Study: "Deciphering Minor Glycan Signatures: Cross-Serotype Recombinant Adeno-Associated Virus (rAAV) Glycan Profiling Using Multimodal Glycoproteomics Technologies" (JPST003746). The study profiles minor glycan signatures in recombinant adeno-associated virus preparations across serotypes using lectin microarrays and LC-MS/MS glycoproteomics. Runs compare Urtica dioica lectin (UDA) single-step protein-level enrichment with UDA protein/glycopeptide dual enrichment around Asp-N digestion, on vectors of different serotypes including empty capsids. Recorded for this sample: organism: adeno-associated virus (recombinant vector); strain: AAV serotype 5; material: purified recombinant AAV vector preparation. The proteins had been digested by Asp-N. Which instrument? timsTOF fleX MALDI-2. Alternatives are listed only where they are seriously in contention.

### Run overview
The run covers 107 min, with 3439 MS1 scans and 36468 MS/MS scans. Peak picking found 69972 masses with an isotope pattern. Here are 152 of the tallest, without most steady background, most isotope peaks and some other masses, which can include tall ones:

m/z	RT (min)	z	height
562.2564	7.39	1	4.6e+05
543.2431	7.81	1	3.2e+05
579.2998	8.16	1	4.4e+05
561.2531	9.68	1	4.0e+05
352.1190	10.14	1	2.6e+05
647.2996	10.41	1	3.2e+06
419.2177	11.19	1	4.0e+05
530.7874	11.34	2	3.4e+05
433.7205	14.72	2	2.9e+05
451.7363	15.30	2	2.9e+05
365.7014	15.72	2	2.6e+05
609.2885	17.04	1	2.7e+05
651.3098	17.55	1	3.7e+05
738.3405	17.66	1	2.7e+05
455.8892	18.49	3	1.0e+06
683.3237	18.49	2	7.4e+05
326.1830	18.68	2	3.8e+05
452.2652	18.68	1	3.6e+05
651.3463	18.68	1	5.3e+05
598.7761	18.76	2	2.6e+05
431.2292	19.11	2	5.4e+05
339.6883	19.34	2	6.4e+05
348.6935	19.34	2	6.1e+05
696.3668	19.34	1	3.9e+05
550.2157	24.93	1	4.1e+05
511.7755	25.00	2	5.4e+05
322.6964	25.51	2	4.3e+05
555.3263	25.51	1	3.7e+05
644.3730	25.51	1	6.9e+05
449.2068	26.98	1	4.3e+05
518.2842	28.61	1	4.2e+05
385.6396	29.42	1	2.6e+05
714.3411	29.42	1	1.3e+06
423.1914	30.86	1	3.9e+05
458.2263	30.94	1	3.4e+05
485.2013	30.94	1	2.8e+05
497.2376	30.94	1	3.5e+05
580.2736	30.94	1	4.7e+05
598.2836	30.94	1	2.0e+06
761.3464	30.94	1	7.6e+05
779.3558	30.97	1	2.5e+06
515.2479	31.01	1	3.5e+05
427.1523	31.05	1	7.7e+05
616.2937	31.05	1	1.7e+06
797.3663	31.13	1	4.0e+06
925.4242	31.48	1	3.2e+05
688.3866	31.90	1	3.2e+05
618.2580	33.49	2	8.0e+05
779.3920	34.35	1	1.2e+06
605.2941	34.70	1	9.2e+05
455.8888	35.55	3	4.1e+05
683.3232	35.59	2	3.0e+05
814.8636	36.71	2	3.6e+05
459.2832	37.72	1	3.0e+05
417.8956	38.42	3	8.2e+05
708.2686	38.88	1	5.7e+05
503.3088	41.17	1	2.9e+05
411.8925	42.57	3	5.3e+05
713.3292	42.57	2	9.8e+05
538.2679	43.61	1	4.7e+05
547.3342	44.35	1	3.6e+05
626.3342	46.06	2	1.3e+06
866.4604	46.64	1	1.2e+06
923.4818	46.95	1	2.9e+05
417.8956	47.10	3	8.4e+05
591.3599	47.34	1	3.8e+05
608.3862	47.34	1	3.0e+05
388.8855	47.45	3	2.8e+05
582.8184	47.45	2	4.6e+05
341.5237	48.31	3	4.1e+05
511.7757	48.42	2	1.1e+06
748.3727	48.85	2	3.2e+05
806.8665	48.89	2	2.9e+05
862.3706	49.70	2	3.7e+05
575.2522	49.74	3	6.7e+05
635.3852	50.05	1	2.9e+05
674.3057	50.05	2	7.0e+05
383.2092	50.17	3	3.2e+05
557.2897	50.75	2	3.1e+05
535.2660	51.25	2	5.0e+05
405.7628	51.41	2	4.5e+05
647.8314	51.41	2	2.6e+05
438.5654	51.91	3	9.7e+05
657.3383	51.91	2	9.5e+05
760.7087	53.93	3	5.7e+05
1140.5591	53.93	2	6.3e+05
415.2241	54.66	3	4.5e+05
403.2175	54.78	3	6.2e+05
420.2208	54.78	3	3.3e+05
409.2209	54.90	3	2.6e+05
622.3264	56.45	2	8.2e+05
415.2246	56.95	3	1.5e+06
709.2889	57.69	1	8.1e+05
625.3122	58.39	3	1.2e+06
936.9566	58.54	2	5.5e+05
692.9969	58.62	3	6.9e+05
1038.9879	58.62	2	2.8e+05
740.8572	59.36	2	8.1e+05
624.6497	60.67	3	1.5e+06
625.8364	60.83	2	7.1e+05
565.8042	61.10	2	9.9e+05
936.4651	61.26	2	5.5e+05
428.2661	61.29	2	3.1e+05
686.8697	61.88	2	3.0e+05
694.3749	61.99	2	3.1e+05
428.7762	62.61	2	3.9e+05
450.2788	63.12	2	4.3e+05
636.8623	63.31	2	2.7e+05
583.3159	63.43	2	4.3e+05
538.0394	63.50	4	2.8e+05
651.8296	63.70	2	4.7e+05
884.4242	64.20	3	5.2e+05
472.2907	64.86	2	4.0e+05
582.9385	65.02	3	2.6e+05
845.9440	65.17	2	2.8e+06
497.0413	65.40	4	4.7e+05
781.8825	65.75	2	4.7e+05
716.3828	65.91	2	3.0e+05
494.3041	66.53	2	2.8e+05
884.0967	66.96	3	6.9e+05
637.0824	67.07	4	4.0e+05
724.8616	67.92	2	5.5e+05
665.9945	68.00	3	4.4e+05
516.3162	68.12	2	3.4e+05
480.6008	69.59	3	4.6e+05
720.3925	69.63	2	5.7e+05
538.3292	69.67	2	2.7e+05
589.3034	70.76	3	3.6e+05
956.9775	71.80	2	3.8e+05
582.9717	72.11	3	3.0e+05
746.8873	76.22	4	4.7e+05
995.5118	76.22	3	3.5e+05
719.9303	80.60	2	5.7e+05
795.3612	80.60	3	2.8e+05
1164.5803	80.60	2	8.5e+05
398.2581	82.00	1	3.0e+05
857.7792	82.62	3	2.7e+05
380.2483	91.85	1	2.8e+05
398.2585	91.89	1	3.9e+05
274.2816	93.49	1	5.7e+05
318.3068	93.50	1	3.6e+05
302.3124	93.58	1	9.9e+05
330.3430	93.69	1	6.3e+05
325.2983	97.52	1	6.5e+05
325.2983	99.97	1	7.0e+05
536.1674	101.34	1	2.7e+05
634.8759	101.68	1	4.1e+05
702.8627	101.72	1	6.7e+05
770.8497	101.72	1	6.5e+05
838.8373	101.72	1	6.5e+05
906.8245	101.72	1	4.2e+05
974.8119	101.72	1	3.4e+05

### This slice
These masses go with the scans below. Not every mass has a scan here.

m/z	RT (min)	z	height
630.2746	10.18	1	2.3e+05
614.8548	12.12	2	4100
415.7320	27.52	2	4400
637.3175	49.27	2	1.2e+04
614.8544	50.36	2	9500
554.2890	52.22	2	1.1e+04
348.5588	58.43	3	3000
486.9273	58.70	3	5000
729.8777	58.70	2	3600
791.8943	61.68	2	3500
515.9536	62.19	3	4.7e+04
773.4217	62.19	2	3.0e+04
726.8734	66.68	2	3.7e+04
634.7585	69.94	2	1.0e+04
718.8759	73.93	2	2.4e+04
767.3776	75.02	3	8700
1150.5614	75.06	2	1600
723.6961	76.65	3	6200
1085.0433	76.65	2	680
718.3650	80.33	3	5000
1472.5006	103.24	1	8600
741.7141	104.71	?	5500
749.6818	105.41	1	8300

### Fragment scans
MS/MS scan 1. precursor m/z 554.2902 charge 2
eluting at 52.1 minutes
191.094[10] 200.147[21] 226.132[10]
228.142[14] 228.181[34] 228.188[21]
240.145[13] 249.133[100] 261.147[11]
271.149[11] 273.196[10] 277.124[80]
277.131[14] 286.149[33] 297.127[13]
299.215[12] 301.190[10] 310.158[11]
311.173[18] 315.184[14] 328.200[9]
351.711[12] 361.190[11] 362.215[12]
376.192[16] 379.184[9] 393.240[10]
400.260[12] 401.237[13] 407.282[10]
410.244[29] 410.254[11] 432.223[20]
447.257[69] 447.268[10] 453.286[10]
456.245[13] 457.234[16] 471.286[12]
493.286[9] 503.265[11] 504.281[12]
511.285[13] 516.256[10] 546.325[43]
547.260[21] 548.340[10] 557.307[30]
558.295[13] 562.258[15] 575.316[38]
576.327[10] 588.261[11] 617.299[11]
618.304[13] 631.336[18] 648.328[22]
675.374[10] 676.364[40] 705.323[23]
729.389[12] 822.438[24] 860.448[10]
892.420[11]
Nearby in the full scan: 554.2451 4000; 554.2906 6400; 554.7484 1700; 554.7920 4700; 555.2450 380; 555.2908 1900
Assignment: DGIFEVKATAG (prob. 0.90)
Fragment matches: 447.26: y5; 546.33: y6; 675.37: y7; 822.44: y8; 562.26: b5; 860.45: b8

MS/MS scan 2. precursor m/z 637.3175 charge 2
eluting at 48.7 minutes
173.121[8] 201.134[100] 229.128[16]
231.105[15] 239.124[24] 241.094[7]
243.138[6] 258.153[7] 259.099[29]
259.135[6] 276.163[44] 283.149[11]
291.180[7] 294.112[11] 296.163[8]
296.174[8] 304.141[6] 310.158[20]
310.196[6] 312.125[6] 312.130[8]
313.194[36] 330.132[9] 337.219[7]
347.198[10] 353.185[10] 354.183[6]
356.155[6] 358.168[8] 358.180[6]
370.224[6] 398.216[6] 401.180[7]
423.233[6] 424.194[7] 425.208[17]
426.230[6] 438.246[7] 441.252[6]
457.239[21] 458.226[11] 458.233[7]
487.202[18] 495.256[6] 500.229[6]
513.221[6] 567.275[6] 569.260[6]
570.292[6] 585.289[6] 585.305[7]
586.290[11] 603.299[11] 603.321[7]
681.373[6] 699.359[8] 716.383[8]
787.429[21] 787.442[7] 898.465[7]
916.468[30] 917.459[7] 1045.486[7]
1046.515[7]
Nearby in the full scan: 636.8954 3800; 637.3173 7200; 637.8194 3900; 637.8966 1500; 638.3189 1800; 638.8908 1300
Assignment: DLEEALQQAKE (prob. 0.99)
Fragment matches: 347.20: y3; 603.32: y5; 716.38: y6; 787.43: y7; 916.47: y8; 487.20: b4; 457.24: y4-H2O; 458.23: y4-NH3; 585.31: y5-H2O; 586.29: y5-NH3; 699.36: y6-NH3; 898.47: y8-H2O

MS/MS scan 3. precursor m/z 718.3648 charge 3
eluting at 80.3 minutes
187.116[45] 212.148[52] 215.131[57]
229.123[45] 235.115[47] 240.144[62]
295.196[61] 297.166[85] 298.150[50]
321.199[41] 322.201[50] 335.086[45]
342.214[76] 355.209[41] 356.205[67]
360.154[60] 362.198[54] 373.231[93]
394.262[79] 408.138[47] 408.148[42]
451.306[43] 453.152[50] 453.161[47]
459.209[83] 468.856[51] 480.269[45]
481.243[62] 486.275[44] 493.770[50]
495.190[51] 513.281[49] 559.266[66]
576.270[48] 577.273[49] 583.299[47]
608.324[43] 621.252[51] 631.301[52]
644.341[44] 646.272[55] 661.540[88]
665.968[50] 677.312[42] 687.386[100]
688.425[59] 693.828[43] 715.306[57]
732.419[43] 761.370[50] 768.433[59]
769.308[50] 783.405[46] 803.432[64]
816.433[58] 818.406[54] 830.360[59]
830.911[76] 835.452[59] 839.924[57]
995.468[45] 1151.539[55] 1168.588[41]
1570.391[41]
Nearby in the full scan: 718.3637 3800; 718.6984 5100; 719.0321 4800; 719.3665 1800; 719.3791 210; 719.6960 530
Assignment: MKLNISFPATGC[+45.9877]QKLIEVD (prob. 0.60); alternatively something else (prob. 0.40)
Fragment matches: 1151.54: y10; 576.27: y10++; 373.23: b3; 187.12: b3++; 687.39: b6; 839.92: b15++; 355.21: b3-H2O; 356.21: b3-NH3; 816.43: b7-H2O; 830.91: b15-H2O++

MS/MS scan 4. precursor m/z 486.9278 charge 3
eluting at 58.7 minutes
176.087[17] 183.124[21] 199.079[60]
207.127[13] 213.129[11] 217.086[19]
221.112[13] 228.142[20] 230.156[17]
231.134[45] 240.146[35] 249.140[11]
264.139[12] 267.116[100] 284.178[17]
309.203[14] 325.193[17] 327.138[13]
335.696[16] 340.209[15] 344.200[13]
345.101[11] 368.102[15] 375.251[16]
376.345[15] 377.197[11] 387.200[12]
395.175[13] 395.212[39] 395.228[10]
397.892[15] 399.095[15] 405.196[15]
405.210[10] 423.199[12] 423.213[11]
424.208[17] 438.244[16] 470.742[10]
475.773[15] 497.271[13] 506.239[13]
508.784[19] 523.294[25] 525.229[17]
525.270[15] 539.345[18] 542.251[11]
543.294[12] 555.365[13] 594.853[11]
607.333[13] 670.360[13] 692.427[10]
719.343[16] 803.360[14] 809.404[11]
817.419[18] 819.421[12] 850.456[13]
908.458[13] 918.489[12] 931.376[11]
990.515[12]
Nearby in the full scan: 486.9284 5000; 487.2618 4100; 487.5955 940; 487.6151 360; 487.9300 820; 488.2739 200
Assignment: DTQVVVFKHEKE (prob. 0.90)
Fragment matches: 405.20: y3; 542.25: y4; 670.36: y5; 817.42: y6; 217.09: b2; 525.23: y4-NH3; 525.27: b5-H2O

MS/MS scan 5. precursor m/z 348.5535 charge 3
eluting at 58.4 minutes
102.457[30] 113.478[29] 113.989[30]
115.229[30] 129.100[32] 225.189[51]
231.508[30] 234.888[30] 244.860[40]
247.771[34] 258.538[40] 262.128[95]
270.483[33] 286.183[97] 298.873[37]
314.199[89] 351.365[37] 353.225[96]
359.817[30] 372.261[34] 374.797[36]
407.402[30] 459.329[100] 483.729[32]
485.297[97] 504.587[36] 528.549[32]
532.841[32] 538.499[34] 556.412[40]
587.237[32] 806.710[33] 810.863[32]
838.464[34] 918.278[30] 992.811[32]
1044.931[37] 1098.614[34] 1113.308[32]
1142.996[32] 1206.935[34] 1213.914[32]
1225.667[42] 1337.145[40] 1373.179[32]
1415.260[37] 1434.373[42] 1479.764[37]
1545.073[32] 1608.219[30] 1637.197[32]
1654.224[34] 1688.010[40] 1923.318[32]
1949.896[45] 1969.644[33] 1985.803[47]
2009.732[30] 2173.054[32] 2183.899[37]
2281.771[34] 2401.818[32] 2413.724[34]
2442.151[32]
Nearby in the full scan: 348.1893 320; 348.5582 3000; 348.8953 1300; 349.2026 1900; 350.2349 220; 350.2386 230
Assignment: unassigned

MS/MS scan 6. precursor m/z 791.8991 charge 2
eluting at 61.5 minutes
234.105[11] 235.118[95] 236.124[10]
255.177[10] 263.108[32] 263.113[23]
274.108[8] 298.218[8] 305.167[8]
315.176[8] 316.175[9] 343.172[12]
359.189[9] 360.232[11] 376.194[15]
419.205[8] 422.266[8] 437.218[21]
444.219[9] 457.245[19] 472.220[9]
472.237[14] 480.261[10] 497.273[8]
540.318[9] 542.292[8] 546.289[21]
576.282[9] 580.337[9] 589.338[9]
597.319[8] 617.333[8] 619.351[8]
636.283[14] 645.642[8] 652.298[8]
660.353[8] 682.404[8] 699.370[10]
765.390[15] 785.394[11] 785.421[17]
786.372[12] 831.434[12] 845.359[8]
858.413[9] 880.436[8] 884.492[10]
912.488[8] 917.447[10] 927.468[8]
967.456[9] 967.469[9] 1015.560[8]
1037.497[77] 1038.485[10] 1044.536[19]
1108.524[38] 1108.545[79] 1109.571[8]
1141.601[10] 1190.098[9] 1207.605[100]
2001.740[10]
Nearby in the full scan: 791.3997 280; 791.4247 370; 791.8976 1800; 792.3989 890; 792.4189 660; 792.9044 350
Assignment: DFIVAASNLRAENY (prob. 0.90)
Fragment matches: 652.30: y5; 765.39: y6; 1037.50: y9; 1108.55: y10; 1207.61: y11; 376.19: b3; 546.29: b5; 617.33: b6; 457.25: b4-H2O; 1141.60: b11-NH3; 589.34: a6

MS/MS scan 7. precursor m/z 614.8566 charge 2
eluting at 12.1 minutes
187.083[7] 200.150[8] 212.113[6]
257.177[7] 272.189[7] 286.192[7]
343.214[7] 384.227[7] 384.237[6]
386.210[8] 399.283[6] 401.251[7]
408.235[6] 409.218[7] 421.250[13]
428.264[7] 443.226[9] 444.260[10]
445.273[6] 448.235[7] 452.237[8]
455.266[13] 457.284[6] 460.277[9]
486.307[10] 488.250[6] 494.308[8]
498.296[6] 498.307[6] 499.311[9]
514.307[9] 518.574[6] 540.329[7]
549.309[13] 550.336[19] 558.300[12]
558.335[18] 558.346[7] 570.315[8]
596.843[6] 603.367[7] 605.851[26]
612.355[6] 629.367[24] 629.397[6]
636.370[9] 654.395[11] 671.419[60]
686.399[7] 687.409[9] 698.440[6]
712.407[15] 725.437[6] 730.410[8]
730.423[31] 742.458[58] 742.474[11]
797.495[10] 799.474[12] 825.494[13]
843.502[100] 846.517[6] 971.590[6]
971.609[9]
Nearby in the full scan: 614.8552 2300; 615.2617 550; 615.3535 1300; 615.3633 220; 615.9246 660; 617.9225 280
Assignment: EGAKTAPTGKRI (prob. 0.99)
Fragment matches: 671.42: y6; 742.46: y7; 843.50: y8; 971.61: y9; 486.31: y9++; 550.34: y11++; 386.21: b4; 549.31: b11++; 654.40: y6-NH3; 725.44: y7-NH3; 825.49: y8-H2O; 605.85: prec-H2O++; 384.23: internal-PTGK; 540.33: internal-PTGKR

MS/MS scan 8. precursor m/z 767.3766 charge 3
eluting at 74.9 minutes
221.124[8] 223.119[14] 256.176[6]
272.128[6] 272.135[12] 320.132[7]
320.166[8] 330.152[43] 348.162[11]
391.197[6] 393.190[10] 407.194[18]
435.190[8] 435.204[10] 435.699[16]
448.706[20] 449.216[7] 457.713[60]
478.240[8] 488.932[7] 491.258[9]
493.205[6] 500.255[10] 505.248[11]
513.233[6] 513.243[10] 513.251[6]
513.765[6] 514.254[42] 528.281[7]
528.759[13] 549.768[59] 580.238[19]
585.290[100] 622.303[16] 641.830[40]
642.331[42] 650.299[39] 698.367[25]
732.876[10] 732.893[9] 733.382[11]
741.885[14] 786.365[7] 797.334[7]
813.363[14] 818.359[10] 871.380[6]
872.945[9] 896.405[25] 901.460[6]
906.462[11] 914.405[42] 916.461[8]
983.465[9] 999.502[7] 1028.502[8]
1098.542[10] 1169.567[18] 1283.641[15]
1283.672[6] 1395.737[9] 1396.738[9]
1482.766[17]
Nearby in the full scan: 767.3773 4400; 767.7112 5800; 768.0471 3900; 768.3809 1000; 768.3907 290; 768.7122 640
Assignment: DSGPRHYTIAALLSPYSYSTT (prob. 0.99)
Fragment matches: 818.36: y7; 513.24: b5; 650.30: b6; 813.36: b7; 407.19: b7++; 914.41: b8; 457.71: b8++; 514.25: b9++; 1098.54: b10; 549.77: b10++; 1169.57: b11; 585.29: b11++; 641.83: b12++; 1395.74: b13; 698.37: b13++; 1482.77: b14; 741.89: b14++; 896.41: b8-H2O; 448.71: b8-H2O++; 505.25: b9-H2O++; 732.88: b14-H2O++; 733.38: b14-NH3++; 906.46: b17-H2O++; 622.30: a6; 435.19: internal-SPYS; 642.33: b12++ isotope; 1396.74: b13 isotope

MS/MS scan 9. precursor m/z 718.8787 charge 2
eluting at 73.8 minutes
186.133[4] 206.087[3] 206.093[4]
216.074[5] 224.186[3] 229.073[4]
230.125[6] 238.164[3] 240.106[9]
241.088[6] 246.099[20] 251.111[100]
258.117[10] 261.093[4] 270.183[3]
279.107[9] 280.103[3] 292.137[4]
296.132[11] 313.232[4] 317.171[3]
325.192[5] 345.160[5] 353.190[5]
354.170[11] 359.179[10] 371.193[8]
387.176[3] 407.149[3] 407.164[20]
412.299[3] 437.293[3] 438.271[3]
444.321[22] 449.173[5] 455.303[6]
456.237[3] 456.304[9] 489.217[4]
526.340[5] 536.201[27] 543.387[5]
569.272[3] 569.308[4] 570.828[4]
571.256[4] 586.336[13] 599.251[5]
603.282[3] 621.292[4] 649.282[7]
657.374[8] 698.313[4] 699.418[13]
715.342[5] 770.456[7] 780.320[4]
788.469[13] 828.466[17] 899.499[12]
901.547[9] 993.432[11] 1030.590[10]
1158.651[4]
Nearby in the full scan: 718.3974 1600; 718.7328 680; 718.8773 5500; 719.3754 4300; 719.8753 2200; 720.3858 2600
Assignment: DYQELMNVKLAL (prob. 0.99)
Fragment matches: 444.32: y4; 543.39: y5; 788.47: y7; 901.55: y8; 1030.59: y9; 1158.65: y10; 407.15: b3; 536.20: b4; 649.28: b5; 780.32: b6; 993.43: b8; 570.83: y10-H2O++; 345.16: internal-MNV; 371.19: internal-QEL

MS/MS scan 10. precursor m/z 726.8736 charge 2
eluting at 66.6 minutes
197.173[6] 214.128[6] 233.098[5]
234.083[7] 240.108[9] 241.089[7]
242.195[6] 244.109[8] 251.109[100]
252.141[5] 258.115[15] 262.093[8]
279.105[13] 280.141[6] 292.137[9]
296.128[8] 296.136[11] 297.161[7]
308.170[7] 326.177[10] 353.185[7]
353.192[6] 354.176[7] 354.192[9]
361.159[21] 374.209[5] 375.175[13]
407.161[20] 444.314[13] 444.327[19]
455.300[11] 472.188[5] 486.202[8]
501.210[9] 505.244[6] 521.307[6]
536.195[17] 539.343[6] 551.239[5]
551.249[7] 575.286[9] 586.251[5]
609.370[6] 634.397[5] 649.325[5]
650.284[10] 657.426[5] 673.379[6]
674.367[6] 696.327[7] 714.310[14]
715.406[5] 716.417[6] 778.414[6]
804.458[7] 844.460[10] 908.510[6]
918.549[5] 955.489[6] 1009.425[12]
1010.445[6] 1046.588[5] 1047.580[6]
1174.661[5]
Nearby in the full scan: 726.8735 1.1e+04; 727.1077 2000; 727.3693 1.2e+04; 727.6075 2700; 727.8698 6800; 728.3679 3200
Relative to scan 9, the neutral mass is about 15.99 Da heavier. The peaks in common include that scan's b4 and y4. Shifted by that mass: that scan's b8 to 1009.43, y7 to 804.46, y9 to 1046.59, y10 to 1174.66.
Assignment: DYQELM(ox)NVKLAL (prob. 0.90)
Fragment matches: 444.31: y4; 657.43: y6; 804.46: y7; 1046.59: y9; 1174.66: y10; 407.16: b3; 536.20: b4; 1009.43: b8

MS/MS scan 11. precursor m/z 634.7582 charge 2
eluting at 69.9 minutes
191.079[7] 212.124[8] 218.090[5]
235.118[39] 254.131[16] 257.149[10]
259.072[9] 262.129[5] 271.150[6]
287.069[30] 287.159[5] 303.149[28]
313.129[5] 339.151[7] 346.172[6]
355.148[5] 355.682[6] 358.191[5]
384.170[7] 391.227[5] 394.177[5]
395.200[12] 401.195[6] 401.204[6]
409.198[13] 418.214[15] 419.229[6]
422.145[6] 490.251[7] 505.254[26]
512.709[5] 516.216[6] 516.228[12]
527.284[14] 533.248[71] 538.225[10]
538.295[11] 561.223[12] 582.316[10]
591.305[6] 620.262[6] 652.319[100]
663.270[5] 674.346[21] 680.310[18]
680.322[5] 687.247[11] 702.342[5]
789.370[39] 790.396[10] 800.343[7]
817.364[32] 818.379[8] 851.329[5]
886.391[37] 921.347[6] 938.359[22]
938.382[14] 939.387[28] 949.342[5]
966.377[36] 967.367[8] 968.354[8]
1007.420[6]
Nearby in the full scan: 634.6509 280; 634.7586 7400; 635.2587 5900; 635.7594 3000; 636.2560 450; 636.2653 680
Assignment: DFNRFHC[+45.9877]HF (prob. 0.55); alternatively something else (prob. 0.45)
Fragment matches: 303.15: y2; 533.25: b4; 680.31: b5; 817.36: b6; 409.20: b6++; 966.38: b7; 516.22: b4-NH3; 800.34: b6-NH3; 949.34: b7-NH3; 505.25: a4; 652.32: a5; 938.38: a7

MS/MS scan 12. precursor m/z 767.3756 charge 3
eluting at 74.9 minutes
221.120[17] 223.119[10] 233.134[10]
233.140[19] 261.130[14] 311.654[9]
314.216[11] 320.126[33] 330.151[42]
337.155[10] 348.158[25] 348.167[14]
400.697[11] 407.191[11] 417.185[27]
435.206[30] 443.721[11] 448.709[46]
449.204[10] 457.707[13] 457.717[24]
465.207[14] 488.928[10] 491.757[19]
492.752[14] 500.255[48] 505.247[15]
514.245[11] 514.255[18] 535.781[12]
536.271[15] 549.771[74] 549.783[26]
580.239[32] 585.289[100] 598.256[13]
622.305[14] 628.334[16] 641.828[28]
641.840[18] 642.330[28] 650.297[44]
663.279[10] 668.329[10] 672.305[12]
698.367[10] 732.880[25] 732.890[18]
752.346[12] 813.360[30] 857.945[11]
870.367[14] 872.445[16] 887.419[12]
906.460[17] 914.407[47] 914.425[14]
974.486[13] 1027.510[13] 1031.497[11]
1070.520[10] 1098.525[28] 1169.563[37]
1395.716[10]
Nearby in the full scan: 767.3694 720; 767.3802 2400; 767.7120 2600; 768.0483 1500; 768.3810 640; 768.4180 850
The same precursor as scan 8 and at about the same time. Shared peaks include scan 8's b9++, b10, b10++, b11, b11++, b12++, b13 and b13++.
Assignment: DSGPRHYTIAALLSPYSYSTT (prob. 0.90)
Fragment matches: 650.30: b6; 813.36: b7; 914.41: b8; 457.71: b8++; 514.26: b9++; 1098.53: b10; 549.77: b10++; 1169.56: b11; 585.29: b11++; 641.83: b12++; 1395.72: b13; 698.37: b13++; 448.71: b8-H2O++; 505.25: b9-H2O++; 732.88: b14-H2O++; 906.46: b17-H2O++; 1031.50: b19-H2O++; 622.31: a6; 642.33: b12++ isotope

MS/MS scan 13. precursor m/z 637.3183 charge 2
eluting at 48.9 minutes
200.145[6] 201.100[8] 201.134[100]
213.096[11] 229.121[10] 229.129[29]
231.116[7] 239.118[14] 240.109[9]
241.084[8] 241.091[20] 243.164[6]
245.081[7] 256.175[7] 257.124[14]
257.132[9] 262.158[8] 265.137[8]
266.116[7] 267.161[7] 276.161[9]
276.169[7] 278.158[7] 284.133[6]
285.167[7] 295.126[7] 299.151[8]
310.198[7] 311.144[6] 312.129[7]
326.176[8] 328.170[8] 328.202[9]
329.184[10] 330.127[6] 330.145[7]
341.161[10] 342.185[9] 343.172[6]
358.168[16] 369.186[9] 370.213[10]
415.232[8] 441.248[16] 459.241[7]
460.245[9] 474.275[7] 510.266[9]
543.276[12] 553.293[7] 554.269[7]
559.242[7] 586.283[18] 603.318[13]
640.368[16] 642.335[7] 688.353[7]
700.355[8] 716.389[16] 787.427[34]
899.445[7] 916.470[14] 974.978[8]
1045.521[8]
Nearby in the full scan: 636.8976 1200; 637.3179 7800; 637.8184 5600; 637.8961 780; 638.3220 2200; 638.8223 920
Same precursor as scan 2 and at about the same time. Shared peaks include scan 2's y5, y6, y7 and y8.
Assignment: DLEEALQQAKE (prob. 0.99)
Fragment matches: 603.32: y5; 716.39: y6; 787.43: y7; 916.47: y8; 1045.52: y9; 229.12: b2; 358.17: b3; 329.18: y3-H2O; 586.28: y5-NH3; 899.45: y8-NH3; 328.20: internal-QAK; 370.21: internal-LQQ; 441.25: internal-ALQQ

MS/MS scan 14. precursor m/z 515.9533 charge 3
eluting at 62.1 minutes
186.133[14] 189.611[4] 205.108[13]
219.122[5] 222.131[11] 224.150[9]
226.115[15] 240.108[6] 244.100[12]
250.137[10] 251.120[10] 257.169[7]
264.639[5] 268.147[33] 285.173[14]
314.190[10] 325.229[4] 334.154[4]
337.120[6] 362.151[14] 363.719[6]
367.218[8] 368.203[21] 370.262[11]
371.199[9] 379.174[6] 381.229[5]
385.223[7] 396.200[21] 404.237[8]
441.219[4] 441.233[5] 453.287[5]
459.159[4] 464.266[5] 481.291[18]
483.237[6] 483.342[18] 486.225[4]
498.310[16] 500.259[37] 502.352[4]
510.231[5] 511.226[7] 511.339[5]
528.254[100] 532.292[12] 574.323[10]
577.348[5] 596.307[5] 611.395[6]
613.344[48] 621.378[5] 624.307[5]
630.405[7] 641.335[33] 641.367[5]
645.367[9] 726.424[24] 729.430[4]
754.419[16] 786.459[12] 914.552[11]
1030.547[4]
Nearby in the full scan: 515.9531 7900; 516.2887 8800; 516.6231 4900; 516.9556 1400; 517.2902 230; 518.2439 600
Assignment: DQQRLIFAGKQLE (prob. 0.90)
Fragment matches: 574.32: y5; 645.37: y6; 528.25: b4; 641.34: b5; 754.42: b6; 371.20: y3-H2O; 511.23: b4-NH3; 624.31: b5-NH3; 500.26: a4; 613.34: a5; 726.42: a6; 385.22: internal-AGKQ; 511.34: internal-QRLI

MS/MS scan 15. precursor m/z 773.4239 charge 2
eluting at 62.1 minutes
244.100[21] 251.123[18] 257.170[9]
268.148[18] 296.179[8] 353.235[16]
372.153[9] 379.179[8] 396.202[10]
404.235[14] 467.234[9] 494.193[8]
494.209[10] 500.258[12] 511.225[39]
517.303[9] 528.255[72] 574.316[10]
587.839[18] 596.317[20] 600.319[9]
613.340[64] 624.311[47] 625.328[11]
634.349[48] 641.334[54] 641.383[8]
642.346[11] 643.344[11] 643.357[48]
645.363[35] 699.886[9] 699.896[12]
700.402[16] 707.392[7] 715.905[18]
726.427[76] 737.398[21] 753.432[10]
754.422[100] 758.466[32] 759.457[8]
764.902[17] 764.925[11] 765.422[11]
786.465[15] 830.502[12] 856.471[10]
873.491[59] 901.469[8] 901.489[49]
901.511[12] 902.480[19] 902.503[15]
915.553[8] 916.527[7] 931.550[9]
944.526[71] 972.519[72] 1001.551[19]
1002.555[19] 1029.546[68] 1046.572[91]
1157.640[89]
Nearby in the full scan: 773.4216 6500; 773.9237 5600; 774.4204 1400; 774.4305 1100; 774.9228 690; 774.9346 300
Same neutral mass as scan 14, in a different charge state and at about the same time. The peaks in common include that scan's b4, b5, b6, y5 and y6.
Assignment: DQQRLIFAGKQLE (prob. 0.99)
Fragment matches: 517.30: y4; 574.32: y5; 645.36: y6; 587.84: y10++; 715.91: y12++; 372.15: b3; 528.26: b4; 641.33: b5; 754.42: b6; 901.49: b7; 972.52: b8; 1029.55: b9; 1157.64: b10; 643.36: b11++; 699.90: b12++; 1001.55: y9-NH3; 707.39: y12-NH3++; 511.23: b4-NH3; 624.31: b5-NH3; 737.40: b6-NH3; 634.35: b11-H2O++; 500.26: a4; 613.34: a5; 726.43: a6; 873.49: a7; 944.53: a8; 764.90: prec-NH3++; 700.40: b12++ isotope; 1002.56: y9-NH3 isotope

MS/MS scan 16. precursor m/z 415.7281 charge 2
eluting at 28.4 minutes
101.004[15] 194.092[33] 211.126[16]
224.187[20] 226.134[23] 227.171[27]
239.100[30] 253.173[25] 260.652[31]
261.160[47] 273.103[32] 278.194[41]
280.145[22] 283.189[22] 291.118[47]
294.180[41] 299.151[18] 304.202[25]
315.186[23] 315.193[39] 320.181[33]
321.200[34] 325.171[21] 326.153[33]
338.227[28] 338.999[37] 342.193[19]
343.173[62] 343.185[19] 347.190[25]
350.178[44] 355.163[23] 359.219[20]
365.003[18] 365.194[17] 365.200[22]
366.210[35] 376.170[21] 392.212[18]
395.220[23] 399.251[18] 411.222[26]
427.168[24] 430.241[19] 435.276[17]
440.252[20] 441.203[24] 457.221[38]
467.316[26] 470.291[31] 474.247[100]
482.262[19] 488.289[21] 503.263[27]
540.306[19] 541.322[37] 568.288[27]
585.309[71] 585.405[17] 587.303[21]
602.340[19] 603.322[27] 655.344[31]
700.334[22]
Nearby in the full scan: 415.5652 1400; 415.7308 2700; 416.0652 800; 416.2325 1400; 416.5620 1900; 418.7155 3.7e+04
Assignment: no reliable match

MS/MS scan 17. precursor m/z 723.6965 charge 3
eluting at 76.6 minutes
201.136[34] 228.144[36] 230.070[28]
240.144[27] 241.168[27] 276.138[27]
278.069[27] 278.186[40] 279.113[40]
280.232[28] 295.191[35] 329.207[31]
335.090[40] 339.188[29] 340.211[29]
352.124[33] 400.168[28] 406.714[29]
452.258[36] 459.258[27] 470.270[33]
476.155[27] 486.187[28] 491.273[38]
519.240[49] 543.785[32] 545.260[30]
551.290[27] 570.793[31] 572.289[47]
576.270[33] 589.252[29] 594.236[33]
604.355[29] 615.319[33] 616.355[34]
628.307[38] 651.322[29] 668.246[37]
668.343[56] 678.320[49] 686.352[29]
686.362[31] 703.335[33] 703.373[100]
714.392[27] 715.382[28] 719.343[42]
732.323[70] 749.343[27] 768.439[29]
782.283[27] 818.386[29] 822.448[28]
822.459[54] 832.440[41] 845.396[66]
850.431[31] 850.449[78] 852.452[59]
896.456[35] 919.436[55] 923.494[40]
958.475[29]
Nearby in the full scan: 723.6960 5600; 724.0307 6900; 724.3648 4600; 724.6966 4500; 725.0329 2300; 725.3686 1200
Assignment: M[+15.9949]KLNISFPATGC[+45.9877]QKLIEVD (prob. 0.90)
Fragment matches: 576.27: y10++; 276.14: b2; 616.36: b5; 703.37: b6; 850.45: b7; 651.32: y12-H2O++; 686.35: b6-NH3; 832.44: b7-H2O; 551.29: b10-H2O++; 822.46: a7

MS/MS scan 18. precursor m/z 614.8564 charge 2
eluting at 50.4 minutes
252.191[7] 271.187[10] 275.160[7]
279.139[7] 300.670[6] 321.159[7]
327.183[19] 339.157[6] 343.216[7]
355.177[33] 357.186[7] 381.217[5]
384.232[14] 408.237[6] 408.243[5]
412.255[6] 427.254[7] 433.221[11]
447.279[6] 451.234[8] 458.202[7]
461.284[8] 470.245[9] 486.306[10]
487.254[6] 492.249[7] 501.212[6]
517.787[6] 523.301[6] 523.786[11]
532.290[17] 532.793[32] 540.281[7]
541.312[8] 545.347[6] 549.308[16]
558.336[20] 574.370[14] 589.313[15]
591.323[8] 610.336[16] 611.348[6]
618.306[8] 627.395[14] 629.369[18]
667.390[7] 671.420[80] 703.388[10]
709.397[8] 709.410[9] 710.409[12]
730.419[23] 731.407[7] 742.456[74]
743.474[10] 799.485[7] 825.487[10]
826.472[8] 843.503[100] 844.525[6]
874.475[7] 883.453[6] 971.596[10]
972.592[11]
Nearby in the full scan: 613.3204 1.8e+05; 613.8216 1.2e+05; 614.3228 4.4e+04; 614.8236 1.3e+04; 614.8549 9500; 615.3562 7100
Same precursor as scan 7, but 38 min later. The peaks in common include that scan's b11++, y6, y7, y8, y9 and y9++.
Assignment: EGAKTAPTGKRI (prob. 0.99)
Fragment matches: 574.37: y5; 671.42: y6; 742.46: y7; 843.50: y8; 971.60: y9; 486.31: y9++; 487.25: b5; 549.31: b11++; 825.49: y8-H2O; 826.47: y8-NH3; 540.28: b6-H2O; 972.59: y9 isotope

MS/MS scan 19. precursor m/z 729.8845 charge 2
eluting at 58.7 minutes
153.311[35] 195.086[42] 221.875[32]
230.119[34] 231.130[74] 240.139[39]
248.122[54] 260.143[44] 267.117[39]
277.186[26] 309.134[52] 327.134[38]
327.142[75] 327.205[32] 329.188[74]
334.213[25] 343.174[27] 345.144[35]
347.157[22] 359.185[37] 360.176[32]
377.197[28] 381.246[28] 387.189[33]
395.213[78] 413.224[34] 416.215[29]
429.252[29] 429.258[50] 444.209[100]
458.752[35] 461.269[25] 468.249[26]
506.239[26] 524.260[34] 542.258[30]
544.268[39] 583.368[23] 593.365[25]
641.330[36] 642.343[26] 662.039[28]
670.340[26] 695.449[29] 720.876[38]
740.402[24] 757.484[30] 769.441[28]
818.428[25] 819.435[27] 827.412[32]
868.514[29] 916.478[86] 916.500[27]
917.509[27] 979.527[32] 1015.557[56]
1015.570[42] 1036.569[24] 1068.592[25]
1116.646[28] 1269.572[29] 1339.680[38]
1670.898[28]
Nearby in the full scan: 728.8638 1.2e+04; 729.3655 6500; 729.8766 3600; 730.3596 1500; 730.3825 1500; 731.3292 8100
Assignment: DTQVVVFKHEKE (prob. 0.99)
Fragment matches: 542.26: y4; 670.34: y5; 916.48: y7; 458.75: y7++; 1015.56: y8; 345.14: b3; 444.21: b4; 642.34: b6; 917.51: b8; 387.19: y3-H2O; 327.13: b3-H2O; 1036.57: b9-H2O; 416.22: a4; 720.88: prec-H2O++; 327.21: internal-QVV

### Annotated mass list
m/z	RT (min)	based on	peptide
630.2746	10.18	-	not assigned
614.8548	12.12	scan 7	EGAKTAPTGKRI
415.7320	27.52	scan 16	not assigned
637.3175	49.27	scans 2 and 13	DLEEALQQAKE
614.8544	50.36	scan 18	EGAKTAPTGKRI
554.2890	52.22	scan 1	DGIFEVKATAG
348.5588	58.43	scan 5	not assigned
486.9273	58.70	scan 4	DTQVVVFKHEKE
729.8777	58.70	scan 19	DTQVVVFKHEKE
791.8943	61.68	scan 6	DFIVAASNLRAENY
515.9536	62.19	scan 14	DQQRLIFAGKQLE
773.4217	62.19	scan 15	DQQRLIFAGKQLE
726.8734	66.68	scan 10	DYQELM(ox)NVKLAL
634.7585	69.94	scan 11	DFNRFHC[+45.9877]HF (uncertain)
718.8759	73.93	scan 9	DYQELMNVKLAL
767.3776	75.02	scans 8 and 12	DSGPRHYTIAALLSPYSYSTT
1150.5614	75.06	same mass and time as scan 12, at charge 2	DSGPRHYTIAALLSPYSYSTT
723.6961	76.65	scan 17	M[+15.9949]KLNISFPATGC[+45.9877]QKLIEVD
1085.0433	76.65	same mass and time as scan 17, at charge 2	M[+15.9949]KLNISFPATGC[+45.9877]QKLIEVD
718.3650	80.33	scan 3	MKLNISFPATGC[+45.9877]QKLIEVD (uncertain)
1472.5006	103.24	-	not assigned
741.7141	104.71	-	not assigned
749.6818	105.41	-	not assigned